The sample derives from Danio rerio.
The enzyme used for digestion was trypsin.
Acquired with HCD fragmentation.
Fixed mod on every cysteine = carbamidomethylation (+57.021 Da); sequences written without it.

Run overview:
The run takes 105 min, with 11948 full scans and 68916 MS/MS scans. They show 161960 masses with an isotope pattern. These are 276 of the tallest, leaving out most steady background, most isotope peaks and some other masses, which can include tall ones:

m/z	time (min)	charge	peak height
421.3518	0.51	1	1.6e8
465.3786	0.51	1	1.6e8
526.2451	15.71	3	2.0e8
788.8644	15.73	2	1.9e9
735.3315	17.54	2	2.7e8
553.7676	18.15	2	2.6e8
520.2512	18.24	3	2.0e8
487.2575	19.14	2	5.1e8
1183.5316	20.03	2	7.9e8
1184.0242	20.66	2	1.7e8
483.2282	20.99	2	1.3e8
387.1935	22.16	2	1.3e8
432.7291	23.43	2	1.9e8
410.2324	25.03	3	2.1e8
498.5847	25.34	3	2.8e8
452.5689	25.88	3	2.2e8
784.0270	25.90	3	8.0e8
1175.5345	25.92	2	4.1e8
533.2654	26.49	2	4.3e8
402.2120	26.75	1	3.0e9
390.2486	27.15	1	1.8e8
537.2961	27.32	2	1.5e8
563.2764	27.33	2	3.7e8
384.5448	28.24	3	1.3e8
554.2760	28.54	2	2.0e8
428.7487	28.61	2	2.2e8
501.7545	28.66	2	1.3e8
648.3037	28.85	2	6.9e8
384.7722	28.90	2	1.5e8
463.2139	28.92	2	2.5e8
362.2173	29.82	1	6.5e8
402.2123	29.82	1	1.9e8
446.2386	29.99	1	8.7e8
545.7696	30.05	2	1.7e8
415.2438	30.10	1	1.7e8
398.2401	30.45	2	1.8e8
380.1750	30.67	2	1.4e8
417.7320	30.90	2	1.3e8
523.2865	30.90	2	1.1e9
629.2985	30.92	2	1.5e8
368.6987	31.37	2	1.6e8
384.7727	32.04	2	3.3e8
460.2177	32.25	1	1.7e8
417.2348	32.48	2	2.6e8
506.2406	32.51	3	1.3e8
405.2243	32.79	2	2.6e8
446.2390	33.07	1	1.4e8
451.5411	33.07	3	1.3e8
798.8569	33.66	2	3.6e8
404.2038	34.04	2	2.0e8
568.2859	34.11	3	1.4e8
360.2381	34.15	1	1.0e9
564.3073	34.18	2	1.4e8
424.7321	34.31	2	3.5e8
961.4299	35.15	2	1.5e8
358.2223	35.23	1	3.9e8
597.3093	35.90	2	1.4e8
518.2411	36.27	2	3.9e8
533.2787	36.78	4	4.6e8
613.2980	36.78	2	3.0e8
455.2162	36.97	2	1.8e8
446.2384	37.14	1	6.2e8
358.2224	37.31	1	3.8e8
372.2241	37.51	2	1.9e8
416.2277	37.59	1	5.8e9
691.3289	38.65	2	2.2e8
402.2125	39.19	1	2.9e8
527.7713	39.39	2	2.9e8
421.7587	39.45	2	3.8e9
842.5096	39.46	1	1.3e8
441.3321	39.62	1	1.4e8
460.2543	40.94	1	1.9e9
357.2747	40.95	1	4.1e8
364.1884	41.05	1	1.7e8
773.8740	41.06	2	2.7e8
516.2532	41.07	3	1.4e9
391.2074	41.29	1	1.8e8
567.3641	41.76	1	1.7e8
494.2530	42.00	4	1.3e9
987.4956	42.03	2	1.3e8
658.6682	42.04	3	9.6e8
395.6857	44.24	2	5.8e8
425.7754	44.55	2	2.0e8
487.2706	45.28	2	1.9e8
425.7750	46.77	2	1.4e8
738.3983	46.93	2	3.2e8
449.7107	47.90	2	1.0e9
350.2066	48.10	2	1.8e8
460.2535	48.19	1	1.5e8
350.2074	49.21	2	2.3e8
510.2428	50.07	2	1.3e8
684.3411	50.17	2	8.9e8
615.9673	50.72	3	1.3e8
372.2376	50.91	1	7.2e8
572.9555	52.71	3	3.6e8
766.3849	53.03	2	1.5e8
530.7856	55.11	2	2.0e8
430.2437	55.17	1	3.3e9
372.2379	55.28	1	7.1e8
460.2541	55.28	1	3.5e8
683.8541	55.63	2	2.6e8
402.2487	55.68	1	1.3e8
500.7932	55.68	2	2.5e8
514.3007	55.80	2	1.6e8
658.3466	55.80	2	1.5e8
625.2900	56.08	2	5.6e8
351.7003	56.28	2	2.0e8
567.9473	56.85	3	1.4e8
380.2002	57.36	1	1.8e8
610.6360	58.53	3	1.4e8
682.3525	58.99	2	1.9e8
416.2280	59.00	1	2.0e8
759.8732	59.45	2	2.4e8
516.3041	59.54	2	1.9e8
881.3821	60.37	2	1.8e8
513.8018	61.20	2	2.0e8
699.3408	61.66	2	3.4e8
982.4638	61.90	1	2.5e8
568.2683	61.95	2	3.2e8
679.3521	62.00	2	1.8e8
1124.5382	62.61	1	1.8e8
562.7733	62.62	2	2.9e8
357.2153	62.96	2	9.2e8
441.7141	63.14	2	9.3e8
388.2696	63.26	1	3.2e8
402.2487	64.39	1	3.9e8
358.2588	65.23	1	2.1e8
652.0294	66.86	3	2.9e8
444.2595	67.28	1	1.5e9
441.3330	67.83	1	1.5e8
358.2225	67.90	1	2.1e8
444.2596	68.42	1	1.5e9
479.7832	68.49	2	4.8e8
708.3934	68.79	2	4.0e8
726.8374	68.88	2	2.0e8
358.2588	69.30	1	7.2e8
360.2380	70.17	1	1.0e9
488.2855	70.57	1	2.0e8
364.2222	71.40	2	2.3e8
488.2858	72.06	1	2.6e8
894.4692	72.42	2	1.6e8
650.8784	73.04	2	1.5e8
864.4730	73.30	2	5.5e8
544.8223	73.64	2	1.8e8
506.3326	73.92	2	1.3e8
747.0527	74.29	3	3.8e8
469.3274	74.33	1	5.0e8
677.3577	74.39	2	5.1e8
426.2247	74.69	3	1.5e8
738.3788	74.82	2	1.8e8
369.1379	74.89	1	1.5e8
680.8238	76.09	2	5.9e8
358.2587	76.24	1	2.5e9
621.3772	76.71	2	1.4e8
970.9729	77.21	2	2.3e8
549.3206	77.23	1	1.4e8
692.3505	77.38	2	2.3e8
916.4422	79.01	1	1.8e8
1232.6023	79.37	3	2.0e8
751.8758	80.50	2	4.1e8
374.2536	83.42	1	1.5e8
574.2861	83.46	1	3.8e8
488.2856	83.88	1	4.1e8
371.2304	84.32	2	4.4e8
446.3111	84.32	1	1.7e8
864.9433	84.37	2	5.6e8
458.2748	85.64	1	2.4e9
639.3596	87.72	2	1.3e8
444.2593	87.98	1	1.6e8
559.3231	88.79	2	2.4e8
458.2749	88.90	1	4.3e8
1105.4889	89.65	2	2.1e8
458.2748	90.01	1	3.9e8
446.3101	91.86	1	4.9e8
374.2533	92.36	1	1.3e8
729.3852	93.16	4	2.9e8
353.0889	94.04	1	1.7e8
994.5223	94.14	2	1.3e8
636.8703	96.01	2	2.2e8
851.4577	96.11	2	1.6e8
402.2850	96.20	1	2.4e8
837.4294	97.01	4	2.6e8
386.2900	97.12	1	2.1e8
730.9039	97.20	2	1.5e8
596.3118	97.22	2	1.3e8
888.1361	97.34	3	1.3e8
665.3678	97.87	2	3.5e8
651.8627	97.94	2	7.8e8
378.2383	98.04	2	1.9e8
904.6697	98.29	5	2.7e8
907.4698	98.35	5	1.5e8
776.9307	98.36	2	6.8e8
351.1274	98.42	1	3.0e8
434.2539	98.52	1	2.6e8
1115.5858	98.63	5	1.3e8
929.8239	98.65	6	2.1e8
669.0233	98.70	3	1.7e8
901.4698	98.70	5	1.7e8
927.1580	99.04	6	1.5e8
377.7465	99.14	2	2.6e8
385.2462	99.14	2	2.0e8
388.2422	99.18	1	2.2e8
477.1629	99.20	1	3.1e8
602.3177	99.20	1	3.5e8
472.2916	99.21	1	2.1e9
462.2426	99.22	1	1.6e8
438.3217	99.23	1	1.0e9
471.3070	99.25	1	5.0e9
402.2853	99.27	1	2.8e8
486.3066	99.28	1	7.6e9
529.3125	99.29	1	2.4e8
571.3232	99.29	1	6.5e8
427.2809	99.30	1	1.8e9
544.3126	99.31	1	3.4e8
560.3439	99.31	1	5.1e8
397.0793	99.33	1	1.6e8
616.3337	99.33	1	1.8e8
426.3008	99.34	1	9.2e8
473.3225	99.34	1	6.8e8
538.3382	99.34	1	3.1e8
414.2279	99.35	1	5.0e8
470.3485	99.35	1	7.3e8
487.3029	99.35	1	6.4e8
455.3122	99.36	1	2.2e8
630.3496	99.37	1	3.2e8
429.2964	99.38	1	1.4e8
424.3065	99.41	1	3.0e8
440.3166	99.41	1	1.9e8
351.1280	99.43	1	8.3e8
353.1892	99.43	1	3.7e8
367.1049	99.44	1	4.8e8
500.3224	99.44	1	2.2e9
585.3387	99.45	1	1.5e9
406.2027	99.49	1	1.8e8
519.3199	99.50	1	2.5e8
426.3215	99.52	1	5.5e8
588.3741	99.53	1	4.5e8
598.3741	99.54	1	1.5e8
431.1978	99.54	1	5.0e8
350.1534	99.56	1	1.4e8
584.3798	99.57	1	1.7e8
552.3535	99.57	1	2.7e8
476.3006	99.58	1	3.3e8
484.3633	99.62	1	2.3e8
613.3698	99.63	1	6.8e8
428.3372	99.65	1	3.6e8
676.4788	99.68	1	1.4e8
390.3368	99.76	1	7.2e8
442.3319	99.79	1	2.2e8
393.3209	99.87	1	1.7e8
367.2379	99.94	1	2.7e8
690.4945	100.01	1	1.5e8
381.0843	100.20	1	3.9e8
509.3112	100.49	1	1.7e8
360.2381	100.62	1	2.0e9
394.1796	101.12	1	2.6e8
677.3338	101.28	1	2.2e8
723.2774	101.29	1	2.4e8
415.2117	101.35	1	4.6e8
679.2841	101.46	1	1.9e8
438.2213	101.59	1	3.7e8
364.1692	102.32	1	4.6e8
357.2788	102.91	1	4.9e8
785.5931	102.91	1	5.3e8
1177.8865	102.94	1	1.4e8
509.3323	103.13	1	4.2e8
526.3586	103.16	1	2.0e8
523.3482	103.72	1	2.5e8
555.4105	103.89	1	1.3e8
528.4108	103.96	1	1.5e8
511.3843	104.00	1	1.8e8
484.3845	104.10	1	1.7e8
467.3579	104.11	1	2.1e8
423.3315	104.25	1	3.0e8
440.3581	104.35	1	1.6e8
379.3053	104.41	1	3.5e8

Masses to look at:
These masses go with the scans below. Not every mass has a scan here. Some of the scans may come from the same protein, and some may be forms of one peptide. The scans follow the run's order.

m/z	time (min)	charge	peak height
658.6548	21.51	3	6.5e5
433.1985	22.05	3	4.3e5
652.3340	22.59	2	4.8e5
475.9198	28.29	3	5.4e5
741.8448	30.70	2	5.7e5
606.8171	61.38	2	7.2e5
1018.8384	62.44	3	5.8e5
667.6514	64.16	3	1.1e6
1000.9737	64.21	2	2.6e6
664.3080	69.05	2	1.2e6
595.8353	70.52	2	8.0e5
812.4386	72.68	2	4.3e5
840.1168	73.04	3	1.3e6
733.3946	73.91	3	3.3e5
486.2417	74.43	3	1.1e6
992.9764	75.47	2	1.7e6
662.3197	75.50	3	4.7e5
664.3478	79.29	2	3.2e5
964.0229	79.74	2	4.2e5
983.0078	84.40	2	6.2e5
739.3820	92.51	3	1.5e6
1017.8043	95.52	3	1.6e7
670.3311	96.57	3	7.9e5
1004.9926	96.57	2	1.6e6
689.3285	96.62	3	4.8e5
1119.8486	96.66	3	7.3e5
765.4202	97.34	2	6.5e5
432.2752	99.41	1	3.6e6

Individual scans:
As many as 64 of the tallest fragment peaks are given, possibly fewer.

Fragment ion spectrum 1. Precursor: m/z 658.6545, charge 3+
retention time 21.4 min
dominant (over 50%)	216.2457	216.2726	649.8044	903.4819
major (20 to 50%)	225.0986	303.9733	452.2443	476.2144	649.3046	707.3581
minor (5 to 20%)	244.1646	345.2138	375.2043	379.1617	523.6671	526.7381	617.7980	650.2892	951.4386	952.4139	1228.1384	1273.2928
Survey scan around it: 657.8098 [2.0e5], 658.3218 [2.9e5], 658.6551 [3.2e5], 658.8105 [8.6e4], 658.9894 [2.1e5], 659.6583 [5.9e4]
Top candidate: SHPETTSQTTPVSSSTPTK at M+1
ID confidence: 60%
Source protein: A kinase (PRKA) anchor protein 1b isoform X1 (akap1b, A0AC58HB09), if the peptide is right
Interpreted peaks: {"225.0986": "b2", "345.2138": "y3", "452.2443": "y9^2+", "476.2144": "b9-H2O^2+", "526.7381": "b10-H2O^2+", "707.3581": "y7", "903.4819": "y9"}

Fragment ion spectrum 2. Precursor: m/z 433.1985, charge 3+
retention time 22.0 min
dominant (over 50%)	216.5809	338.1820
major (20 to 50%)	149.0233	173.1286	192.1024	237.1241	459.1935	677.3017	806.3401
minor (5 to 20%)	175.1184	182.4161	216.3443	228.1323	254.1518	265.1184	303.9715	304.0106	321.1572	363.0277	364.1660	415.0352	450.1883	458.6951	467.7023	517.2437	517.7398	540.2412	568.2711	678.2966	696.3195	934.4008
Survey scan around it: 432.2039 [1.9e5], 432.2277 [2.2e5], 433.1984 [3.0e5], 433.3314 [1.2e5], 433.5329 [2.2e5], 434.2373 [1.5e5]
Top candidate: YTVQEHSDYR
ID confidence: 99%
Source protein: Rho guanine nucleotide exchange factor 9 isoform X1 (arhgef9a, A0AB32TRN8)
Interpreted peaks: {"175.1184": "y1", "228.1323": "int. VQ", "237.1241": "a2", "265.1184": "b2", "321.1572": "y2-NH3", "338.1820": "y2", "458.6951": "y7-H2O^2+", "459.1935": "y7-NH3^2+", "467.7023": "y7^2+", "517.2437": "y8^2+", "540.2412": "y4", "677.3017": "y5", "806.3401": "y6", "934.4008": "y7"}

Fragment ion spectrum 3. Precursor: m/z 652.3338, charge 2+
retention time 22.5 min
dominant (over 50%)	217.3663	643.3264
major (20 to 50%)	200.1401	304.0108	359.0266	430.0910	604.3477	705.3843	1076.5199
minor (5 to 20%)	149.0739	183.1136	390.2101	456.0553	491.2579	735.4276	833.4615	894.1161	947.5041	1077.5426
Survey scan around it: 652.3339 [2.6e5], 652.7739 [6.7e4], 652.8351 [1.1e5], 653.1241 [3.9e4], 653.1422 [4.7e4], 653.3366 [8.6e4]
Top candidate: QVENQTLTSQR
ID confidence: 99%
Source protein: A kinase (PRKA) anchor protein 1b isoform X1 (akap1b, A0AC58HB09)
Interpreted peaks: {"200.1401": "a2", "390.2101": "y3", "491.2579": "y4", "604.3477": "y5", "643.3264": "parent-H2O^2+", "705.3843": "y6", "833.4615": "y7", "947.5041": "y8", "1076.5199": "y9"}

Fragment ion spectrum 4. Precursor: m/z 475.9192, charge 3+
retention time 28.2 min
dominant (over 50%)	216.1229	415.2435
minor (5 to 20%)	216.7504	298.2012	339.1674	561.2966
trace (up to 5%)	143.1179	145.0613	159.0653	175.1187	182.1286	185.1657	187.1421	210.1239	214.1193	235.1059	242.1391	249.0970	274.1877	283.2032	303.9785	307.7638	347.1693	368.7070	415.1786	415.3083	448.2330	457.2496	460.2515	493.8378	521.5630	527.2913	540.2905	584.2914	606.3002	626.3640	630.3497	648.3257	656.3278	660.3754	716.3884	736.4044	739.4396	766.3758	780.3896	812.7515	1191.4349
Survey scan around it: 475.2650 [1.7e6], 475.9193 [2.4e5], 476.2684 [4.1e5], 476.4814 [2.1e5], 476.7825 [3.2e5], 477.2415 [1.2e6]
Top candidate: IQQHSATVTLGDR
ID confidence: 70%
Source protein: polyribonucleotide nucleotidyltransferase (pnpt1, G5CTT5), if the peptide is right
Interpreted peaks: {"175.1187": "y1", "347.1693": "y3", "460.2515": "y4", "540.2905": "b10^2+", "561.2966": "y5", "584.2914": "y11-NH3^2+", "648.3257": "y12-NH3^2+", "660.3754": "y6", "766.3758": "b7"}

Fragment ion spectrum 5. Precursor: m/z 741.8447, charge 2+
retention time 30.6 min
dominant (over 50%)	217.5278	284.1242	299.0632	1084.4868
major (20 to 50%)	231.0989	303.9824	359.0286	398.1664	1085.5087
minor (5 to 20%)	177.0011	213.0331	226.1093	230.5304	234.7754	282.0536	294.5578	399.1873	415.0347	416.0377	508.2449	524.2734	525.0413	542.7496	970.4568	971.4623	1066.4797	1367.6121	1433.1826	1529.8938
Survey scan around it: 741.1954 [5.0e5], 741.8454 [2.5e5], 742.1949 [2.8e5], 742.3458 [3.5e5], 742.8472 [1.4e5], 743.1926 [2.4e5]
Top candidate: HSISVGSSSQNPADP
ID confidence: 90%
Source protein: polyribonucleotide nucleotidyltransferase (pnpt1, G5CTT5)
Interpreted peaks: {"231.0989": "y2", "284.1242": "y3-H2O", "398.1664": "int. NPAD", "399.1873": "y4", "524.2734": "b5", "542.7496": "b11^2+", "970.4568": "b10", "1066.4797": "b11-H2O", "1084.4868": "b11", "1367.6121": "b14"}

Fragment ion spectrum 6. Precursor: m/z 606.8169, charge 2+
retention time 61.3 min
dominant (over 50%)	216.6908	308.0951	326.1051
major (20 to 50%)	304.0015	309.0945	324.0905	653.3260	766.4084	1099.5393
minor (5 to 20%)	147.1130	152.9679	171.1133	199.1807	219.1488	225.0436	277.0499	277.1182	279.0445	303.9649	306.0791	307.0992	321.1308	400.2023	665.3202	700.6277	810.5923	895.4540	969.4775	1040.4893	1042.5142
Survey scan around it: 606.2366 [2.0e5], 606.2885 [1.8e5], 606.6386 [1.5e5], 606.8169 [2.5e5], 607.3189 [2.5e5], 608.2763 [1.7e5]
Top candidate: IGFEISQYQK
ID confidence: 99%
Source protein: Rho guanine nucleotide exchange factor 9 isoform X1 (arhgef9a, A0AB32TRN8)
Interpreted peaks: {"147.1130": "y1", "171.1133": "b2", "653.3260": "y5", "766.4084": "y6", "895.4540": "y7", "1042.5142": "y8", "1099.5393": "y9"}

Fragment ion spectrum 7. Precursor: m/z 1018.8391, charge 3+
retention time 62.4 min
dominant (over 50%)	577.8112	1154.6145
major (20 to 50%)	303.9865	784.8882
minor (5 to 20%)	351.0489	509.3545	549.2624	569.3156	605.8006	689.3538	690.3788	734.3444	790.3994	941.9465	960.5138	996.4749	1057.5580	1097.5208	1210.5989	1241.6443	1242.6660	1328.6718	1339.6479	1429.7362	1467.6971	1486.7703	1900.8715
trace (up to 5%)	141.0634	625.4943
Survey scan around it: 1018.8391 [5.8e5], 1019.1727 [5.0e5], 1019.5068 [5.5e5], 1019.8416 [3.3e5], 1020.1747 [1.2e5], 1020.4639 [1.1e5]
Top candidate: DARPAENLETLEQTGTSSPPGLTQQGTQK
ID confidence: 99%
Source protein: V-type proton ATPase subunit a (atp6v0a1b, A0A8M3AYX3)
Interpreted peaks: {"549.2624": "b10^2+", "577.8112": "y11^2+", "605.8006": "b11^2+", "689.3538": "y6", "734.3444": "b13^2+", "784.8882": "b14^2+", "790.3994": "y7", "941.9465": "b18-H2O^2+", "960.5138": "y9", "996.4749": "b9", "1057.5580": "y10", "1097.5208": "b10", "1154.6145": "y11", "1210.5989": "b11", "1241.6443": "y12", "1328.6718": "y13", "1339.6479": "b12", "1429.7362": "y14", "1467.6971": "b13", "1486.7703": "y15", "1900.8715": "b18"}

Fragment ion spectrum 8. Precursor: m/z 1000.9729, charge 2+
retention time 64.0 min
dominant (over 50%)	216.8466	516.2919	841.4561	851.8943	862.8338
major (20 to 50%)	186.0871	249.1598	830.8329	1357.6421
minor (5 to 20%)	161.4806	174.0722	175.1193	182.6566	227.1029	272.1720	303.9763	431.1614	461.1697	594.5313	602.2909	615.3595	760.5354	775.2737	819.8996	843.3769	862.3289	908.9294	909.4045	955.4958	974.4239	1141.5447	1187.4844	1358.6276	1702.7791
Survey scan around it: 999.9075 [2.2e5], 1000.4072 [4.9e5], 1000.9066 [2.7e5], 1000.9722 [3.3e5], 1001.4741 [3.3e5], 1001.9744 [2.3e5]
Top candidate: ANIPTM(+15.99)DTGENPEVPFPR
ID confidence: 99%
Source protein: V-type proton ATPase subunit a (atp6v0a1b, A0A8M3AYX3)
Interpreted peaks: {"175.1193": "y1", "186.0871": "b2", "227.1029": "int. PE", "272.1720": "y2", "461.1697": "int. PTM(+15.99)D", "516.2919": "y4", "615.3595": "y5", "841.4561": "y7", "843.3769": "y15-NH3^2+", "851.8943": "y15^2+", "955.4958": "y8", "1357.6421": "y12", "1702.7791": "y15"}

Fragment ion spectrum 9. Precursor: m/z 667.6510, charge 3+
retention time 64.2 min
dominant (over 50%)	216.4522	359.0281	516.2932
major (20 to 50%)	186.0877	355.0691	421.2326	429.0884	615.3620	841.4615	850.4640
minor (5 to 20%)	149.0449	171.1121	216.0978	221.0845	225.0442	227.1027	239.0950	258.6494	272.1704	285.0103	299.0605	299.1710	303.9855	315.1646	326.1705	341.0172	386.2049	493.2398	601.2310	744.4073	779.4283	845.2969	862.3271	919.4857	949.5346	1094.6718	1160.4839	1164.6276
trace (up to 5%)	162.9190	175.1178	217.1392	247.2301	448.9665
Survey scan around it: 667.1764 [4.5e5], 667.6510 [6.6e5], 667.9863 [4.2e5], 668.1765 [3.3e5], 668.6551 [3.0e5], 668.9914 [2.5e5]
Same neutral mass as scan 8, in a different charge state and at about the same time. Recurring here: that scan's b2, y1, y2, y4, y5 and y7.
Top candidate: ANIPTM(+15.99)DTGENPEVPFPR
ID confidence: 90%
Source protein: V-type proton ATPase subunit a (atp6v0a1b, A0A8M3AYX3)
Interpreted peaks: {"175.1178": "y1", "186.0877": "b2", "258.6494": "y4^2+", "272.1704": "y2", "299.1710": "b3", "326.1705": "int. PEV", "421.2326": "y7^2+", "516.2932": "y4", "615.3620": "y5", "744.4073": "y6", "841.4615": "y7", "1160.4839": "b11"}

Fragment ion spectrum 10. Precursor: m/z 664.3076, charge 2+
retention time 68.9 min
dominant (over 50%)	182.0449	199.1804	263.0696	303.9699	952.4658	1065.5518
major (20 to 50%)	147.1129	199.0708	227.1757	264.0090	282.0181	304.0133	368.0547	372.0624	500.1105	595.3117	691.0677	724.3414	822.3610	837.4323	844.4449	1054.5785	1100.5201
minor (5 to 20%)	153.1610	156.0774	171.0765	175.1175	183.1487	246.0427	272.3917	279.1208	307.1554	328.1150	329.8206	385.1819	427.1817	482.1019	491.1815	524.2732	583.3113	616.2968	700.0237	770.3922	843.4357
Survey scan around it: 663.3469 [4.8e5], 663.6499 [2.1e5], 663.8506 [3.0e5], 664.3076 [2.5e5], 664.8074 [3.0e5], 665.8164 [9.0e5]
Top candidate: DM(+15.99)IDLEATFEK
ID confidence: 99%
Source protein: V-type proton ATPase subunit a (atp6v0a1b, A0A8M3AYX3)
Interpreted peaks: {"147.1129": "y1", "199.0708": "b2-CH4SO", "263.0696": "b2", "427.1817": "b4-CH4SO", "491.1815": "b4", "524.2732": "y4", "595.3117": "y5", "837.4323": "y7", "952.4658": "y8", "1065.5518": "y9"}

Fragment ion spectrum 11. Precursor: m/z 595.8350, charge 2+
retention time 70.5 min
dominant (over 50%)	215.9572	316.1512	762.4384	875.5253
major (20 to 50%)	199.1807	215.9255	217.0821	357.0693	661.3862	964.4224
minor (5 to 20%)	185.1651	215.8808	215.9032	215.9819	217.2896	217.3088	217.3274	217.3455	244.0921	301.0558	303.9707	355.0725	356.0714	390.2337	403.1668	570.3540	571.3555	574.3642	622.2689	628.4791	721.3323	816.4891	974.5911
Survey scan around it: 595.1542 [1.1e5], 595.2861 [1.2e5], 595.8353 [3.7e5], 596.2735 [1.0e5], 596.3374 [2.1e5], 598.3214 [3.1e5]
Top candidate: TDVITSALSGVK
ID confidence: 99%
Source protein: polyribonucleotide nucleotidyltransferase (pnpt1, G5CTT5)
Interpreted peaks: {"217.0821": "b2", "316.1512": "b3", "390.2337": "y4", "574.3642": "y6", "661.3862": "y7", "762.4384": "y8", "875.5253": "y9", "974.5911": "y10"}

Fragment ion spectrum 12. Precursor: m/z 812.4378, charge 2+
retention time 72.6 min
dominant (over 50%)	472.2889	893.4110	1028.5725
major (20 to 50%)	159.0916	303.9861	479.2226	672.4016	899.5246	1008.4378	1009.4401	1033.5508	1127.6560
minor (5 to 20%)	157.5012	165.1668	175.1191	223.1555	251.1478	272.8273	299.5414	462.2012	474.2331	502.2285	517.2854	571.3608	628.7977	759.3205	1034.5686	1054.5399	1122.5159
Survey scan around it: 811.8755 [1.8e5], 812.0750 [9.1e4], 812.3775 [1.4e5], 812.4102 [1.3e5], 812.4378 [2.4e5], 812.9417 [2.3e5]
Top candidate: ENGPVVENITVPLSR
ID confidence: 99%
Source protein: polyribonucleotide nucleotidyltransferase (pnpt1, G5CTT5)
Interpreted peaks: {"175.1191": "y1", "472.2889": "y4", "479.2226": "b5-H2O", "571.3608": "y5", "672.4016": "y6", "899.5246": "y8", "1028.5725": "y9", "1127.6560": "y10"}

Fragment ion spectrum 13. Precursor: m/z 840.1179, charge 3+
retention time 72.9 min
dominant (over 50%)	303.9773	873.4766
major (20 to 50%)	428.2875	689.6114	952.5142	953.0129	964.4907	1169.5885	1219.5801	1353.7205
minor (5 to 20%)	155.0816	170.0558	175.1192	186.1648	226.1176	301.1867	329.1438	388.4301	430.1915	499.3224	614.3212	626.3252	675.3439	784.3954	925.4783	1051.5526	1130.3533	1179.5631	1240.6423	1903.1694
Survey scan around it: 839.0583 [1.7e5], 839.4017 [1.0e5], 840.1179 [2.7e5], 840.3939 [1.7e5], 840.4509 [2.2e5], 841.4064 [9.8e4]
Top candidate: ATAGEALGTPPVVLASGQLSAPHSGTK at M+1
ID confidence: 90%
Source protein: A kinase (PRKA) anchor protein 1b isoform X1 (akap1b, A0AC58HB09)
Interpreted peaks: {"155.0816": "b2-H2O", "226.1176": "b3-H2O", "329.1438": "int. AGEA", "430.1915": "b5", "614.3212": "b7", "626.3252": "y6", "784.3954": "y8", "873.4766": "y18^2+", "952.5142": "y20^2+", "953.0129": "y20^2+ iso1", "1169.5885": "y12", "1240.6423": "y13", "1353.7205": "y14"}

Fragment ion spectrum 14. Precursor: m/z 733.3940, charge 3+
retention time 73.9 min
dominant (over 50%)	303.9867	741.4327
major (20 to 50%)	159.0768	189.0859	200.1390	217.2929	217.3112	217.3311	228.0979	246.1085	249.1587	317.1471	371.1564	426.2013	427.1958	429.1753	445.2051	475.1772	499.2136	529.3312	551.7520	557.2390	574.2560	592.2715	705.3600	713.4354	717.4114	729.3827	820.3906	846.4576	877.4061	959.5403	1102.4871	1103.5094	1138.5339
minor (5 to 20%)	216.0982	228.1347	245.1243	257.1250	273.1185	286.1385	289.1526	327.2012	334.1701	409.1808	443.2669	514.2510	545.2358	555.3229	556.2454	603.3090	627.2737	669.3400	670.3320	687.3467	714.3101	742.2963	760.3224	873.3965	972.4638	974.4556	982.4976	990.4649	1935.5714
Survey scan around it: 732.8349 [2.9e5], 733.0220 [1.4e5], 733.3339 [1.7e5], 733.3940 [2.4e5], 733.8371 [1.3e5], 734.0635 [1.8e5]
Top candidate: DRGLLSVPSGEQLESTPTLAK
ID confidence: 90%
Source protein: A kinase (PRKA) anchor protein 1b isoform X1 (akap1b, A0AC58HB09)
Interpreted peaks: {"200.1390": "y2-H2O", "529.3312": "y5", "555.3229": "b5", "717.4114": "y7", "729.3827": "y14^2+", "741.4327": "b7", "846.4576": "y8", "959.5403": "y9", "982.4976": "b19-NH3^2+"}

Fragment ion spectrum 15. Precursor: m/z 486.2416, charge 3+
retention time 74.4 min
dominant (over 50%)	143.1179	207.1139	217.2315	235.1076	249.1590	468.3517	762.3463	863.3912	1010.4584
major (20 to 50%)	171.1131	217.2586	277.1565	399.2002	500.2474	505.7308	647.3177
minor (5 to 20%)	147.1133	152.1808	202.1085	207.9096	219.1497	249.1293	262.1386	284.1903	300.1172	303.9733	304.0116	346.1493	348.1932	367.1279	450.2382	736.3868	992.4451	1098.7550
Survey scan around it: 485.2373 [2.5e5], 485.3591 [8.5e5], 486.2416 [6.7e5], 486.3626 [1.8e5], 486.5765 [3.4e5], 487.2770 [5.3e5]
Top candidate: IYAVFTDFTHDK
ID confidence: 99%
Source protein: polyribonucleotide nucleotidyltransferase (pnpt1, G5CTT5)
Interpreted peaks: {"143.1179": "int. AV-CO", "147.1133": "y1", "171.1131": "int. AV", "207.1139": "int. YA-CO", "235.1076": "int. YA", "249.1590": "a2", "262.1386": "y2", "277.1565": "b2", "348.1932": "b3", "399.2002": "y3", "500.2474": "y4", "505.7308": "y8^2+", "647.3177": "y5", "762.3463": "y6", "863.3912": "y7", "992.4451": "y8-H2O", "1010.4584": "y8"}

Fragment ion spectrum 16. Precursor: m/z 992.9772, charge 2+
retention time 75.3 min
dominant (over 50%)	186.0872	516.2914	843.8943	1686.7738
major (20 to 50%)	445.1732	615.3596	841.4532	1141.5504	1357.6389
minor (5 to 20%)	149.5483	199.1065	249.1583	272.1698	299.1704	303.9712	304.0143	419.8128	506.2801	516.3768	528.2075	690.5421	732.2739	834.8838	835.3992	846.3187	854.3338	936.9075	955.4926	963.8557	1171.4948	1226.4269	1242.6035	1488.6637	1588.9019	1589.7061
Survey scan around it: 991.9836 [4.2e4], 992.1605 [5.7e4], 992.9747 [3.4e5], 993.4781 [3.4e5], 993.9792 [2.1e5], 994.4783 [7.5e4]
Relative to scan 9, this peptide measures about 15.99 Da lighter. The peaks in common include scan 9's b2, b3, y2, y4, y5 and y7.
Top candidate: ANIPTMDTGENPEVPFPR
ID confidence: 99%
Source protein: V-type proton ATPase subunit a (atp6v0a1b, A0A8M3AYX3)
Interpreted peaks: {"186.0872": "b2", "199.1065": "int. PT", "272.1698": "y2", "299.1704": "b3", "445.1732": "int. PTMD", "516.2914": "y4", "615.3596": "y5", "834.8838": "y15-H2O^2+", "841.4532": "y7", "843.8943": "y15^2+", "955.4926": "y8", "1141.5504": "y10", "1242.6035": "y11", "1357.6389": "y12", "1488.6637": "y13", "1589.7061": "y14", "1686.7738": "y15"}

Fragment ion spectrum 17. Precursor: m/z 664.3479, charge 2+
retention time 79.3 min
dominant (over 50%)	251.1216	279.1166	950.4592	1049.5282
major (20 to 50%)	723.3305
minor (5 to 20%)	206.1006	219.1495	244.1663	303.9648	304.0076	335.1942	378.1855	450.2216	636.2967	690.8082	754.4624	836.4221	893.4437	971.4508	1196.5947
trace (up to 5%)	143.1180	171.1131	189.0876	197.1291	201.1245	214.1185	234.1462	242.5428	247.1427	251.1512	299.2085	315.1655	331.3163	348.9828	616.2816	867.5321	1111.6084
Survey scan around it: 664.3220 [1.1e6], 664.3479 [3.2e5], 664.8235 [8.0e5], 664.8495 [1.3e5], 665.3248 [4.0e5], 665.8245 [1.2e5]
Top candidate: DTDEIHLFLPK
ID confidence: 90%
Source protein: Rho guanine nucleotide exchange factor 9 isoform X1 (arhgef9a, A0AB32TRN8)
Interpreted peaks: {"189.0876": "a2", "244.1663": "y2", "754.4624": "y6", "971.4508": "b8", "1111.6084": "y9"}

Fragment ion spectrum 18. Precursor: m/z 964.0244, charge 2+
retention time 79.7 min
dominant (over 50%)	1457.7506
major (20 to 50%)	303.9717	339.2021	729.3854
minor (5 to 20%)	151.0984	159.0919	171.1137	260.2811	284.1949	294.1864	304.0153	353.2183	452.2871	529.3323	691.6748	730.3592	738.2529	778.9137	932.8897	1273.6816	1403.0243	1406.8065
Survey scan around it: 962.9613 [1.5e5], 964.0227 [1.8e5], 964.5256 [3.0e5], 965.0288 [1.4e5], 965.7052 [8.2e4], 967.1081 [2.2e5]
Relative to scan 14, the neutral mass is about 271.13 Da lighter. The peaks in common include scan 14's y5 and y14^2+. Moved by the same mass: that scan's b5 to 284.1949 (b3 here).
Top candidate: GLLSVPSGEQLESTPTLAK
ID confidence: 90%
Source protein: A kinase (PRKA) anchor protein 1b isoform X1 (akap1b, A0AC58HB09)
Interpreted peaks: {"171.1137": "b2", "284.1949": "b3", "353.2183": "b4-H2O", "452.2871": "b5-H2O", "529.3323": "y5", "729.3854": "y14^2+", "778.9137": "y15^2+", "1273.6816": "y12", "1457.7506": "y14"}

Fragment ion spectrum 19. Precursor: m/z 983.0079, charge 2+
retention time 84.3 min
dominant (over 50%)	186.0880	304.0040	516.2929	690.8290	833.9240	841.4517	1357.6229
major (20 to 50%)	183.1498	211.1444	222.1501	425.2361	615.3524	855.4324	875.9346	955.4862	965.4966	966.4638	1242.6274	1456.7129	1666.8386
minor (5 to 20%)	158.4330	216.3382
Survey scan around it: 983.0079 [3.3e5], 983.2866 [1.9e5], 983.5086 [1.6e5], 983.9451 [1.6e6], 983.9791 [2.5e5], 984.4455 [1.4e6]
Top candidate: ANIPIVDTGENPEVPFPR
ID confidence: 99%
Source protein: a variant or close relative of V-type proton ATPase subunit a (atp6v0a1b, A0A8M3AYX3)
Interpreted peaks: {"183.1498": "int. IP-CO", "186.0880": "b2", "211.1444": "int. IP", "425.2361": "int. PIVD", "516.2929": "y4", "615.3524": "y5", "833.9240": "y15^2+", "841.4517": "y7", "955.4862": "y8", "1242.6274": "y11", "1357.6229": "y12", "1456.7129": "y13", "1666.8386": "y15"}

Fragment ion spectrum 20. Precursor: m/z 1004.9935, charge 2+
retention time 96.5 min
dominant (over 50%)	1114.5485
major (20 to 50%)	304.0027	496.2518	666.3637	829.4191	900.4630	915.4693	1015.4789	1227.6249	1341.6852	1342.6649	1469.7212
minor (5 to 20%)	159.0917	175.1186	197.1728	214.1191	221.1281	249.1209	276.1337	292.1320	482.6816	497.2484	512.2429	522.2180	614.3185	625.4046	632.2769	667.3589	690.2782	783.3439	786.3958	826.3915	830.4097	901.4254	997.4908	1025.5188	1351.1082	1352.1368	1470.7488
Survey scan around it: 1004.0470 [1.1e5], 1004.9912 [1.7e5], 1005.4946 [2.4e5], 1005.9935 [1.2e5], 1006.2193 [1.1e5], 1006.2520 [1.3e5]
Top candidate: FTSGFQNIVDAYGIGTYR
ID confidence: 99%
Source protein: V-type proton ATPase subunit a (atp6v0a1b, A0A8M3AYX3)
Interpreted peaks: {"175.1186": "y1", "221.1281": "a2", "249.1209": "b2", "276.1337": "int. FQ", "496.2518": "y4", "614.3185": "y11^2+", "666.3637": "y6", "829.4191": "y7", "900.4630": "y8", "997.4908": "y9-H2O", "1015.4789": "y9", "1114.5485": "y10", "1227.6249": "y11", "1341.6852": "y12", "1469.7212": "y13"}

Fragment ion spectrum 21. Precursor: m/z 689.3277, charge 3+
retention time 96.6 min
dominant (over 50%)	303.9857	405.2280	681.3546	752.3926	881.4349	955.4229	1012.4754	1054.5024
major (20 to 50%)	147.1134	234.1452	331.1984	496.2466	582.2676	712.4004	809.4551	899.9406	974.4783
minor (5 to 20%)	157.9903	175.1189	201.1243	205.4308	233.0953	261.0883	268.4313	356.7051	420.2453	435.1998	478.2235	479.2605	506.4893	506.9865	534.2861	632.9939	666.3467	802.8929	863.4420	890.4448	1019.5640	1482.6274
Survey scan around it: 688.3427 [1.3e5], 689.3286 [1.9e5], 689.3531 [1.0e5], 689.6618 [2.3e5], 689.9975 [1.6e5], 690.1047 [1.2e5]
Top candidate: FPHAEPFEVMEAFNSVSK
ID confidence: 99%
Source protein: polyribonucleotide nucleotidyltransferase (pnpt1, G5CTT5)
Interpreted peaks: {"147.1134": "y1", "233.0953": "int. ME-CO", "234.1452": "y2", "261.0883": "int. ME", "420.2453": "y4", "435.1998": "int. PHAE", "478.2235": "b8^2+", "534.2861": "y5", "582.2676": "b5", "681.3546": "y6", "752.3926": "y7", "881.4349": "y8", "955.4229": "b8", "1012.4754": "y9", "1054.5024": "b9"}

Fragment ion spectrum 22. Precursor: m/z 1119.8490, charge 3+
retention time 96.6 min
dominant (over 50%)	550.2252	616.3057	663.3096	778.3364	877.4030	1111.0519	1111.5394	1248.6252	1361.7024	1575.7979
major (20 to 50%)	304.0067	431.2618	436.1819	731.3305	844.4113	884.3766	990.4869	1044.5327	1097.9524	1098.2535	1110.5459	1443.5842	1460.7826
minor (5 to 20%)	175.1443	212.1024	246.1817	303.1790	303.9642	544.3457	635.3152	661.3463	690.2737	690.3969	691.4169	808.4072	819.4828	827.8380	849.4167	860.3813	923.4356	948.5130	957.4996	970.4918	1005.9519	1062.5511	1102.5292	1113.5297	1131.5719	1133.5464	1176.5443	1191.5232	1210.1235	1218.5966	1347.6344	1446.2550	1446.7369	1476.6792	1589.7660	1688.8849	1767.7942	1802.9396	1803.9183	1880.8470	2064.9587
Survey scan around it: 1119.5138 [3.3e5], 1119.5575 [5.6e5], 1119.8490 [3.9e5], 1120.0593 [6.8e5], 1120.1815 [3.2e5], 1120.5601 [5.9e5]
Top candidate: RTQQFFDEM(+15.99)EDPNLLEESSSLLDPSEAGR at M+1
ID confidence: 99%
Source protein: V-type proton ATPase subunit a (atp6v0a1b, A0A8M3AYX3)
Interpreted peaks: {"303.1790": "y3", "616.3057": "y6", "661.3463": "b5", "731.3305": "y7", "808.4072": "b6", "827.8380": "b13^2+", "844.4113": "y8", "884.3766": "b14^2+", "923.4356": "b7", "957.4996": "y9", "1044.5327": "y10", "1131.5719": "y11", "1191.5232": "b20-H2O^2+", "1218.5966": "y12", "1347.6344": "y13", "1443.5842": "b11", "1476.6792": "y14", "1589.7660": "y15", "1880.8470": "b15"}

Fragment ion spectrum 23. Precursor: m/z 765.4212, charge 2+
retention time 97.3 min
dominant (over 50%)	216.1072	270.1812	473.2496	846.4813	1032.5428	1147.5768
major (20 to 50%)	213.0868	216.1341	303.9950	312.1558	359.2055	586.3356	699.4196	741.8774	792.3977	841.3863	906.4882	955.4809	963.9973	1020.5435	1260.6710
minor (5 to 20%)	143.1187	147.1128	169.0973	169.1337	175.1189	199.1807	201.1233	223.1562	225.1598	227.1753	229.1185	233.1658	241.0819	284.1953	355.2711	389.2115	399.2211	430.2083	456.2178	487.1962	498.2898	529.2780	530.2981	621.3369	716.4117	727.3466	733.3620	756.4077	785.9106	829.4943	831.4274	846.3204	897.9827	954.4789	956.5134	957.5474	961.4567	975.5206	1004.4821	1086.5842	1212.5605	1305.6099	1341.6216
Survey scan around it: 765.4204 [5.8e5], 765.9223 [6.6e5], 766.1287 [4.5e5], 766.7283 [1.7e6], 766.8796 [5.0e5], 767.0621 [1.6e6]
Top candidate: VGLLDGEFLINPSR
ID confidence: 99%
Source protein: polyribonucleotide nucleotidyltransferase (pnpt1, G5CTT5)
Interpreted peaks: {"175.1189": "y1", "199.1807": "int. LL-CO", "201.1233": "int. LD-CO", "227.1753": "int. LL", "229.1185": "int. LD", "270.1812": "b3", "284.1953": "int. GLL", "359.2055": "y3", "456.2178": "y4-NH3", "473.2496": "y4", "498.2898": "b5", "586.3356": "y5", "699.4196": "y6", "756.4077": "parent-H2O^2+", "831.4274": "b8", "846.4813": "y7", "975.5206": "y8", "1032.5428": "y9", "1147.5768": "y10", "1260.6710": "y11"}

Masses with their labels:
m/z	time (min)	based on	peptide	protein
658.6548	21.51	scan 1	SHPETTSQTTPVSSSTPTK at M+1 (uncertain)	akap1b, if the peptide is right
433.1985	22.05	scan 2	YTVQEHSDYR	arhgef9a
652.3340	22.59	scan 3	QVENQTLTSQR	akap1b
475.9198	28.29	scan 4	IQQHSATVTLGDR (uncertain)	pnpt1, if the peptide is right
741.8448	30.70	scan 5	HSISVGSSSQNPADP	pnpt1
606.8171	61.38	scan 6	IGFEISQYQK	arhgef9a
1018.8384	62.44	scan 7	DARPAENLETLEQTGTSSPPGLTQQGTQK	atp6v0a1b
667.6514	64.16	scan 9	ANIPTM(+15.99)DTGENPEVPFPR	atp6v0a1b
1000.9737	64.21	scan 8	ANIPTM(+15.99)DTGENPEVPFPR	atp6v0a1b
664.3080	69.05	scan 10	DM(+15.99)IDLEATFEK	atp6v0a1b
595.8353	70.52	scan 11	TDVITSALSGVK	pnpt1
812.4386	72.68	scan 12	ENGPVVENITVPLSR	pnpt1
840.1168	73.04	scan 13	ATAGEALGTPPVVLASGQLSAPHSGTK at M+1	akap1b
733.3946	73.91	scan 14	DRGLLSVPSGEQLESTPTLAK	akap1b
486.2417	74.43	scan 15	IYAVFTDFTHDK	pnpt1
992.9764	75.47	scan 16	ANIPTMDTGENPEVPFPR	atp6v0a1b
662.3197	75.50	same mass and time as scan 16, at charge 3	ANIPTMDTGENPEVPFPR	atp6v0a1b
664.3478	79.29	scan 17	DTDEIHLFLPK	arhgef9a
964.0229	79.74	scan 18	GLLSVPSGEQLESTPTLAK	akap1b
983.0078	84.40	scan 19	ANIPIVDTGENPEVPFPR	a variant or close relative of atp6v0a1b
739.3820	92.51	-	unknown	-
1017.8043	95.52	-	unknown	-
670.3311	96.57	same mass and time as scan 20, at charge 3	FTSGFQNIVDAYGIGTYR	atp6v0a1b
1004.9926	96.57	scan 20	FTSGFQNIVDAYGIGTYR	atp6v0a1b
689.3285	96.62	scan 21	FPHAEPFEVMEAFNSVSK	pnpt1
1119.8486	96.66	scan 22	RTQQFFDEM(+15.99)EDPNLLEESSSLLDPSEAGR at M+1	atp6v0a1b
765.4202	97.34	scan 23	VGLLDGEFLINPSR	pnpt1
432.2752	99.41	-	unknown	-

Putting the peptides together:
- Scans 2, 6 and 17: 3 peptides of Rho guanine nucleotide exchange factor 9 isoform X1 (arhgef9a, A0AB32TRN8). These scans cover residues 389-398, 528-538 and 563-572 of its 643 residues.
- Scans 3, 13, 14 and 18: 4 peptides of A kinase (PRKA) anchor protein 1b isoform X1 (akap1b, A0AC58HB09). These scans cover residues 100-126, 184-194 and 381-401 of its 886 residues. Scan 1 may belong here too.
- Scans 5, 11, 12, 15, 21 and 23: 6 peptides of polyribonucleotide nucleotidyltransferase (pnpt1, G5CTT5). These scans cover residues 188-201, 289-300, 322-339, 402-413, 597-611 and 762-776 of its 776 residues. Scan 4 may belong here too.
- Scans 7, 8, 9, 10, 16, 19, 20 and 22: 6 peptides of V-type proton ATPase subunit a (atp6v0a1b, A0A8M3AYX3) or of its close relatives.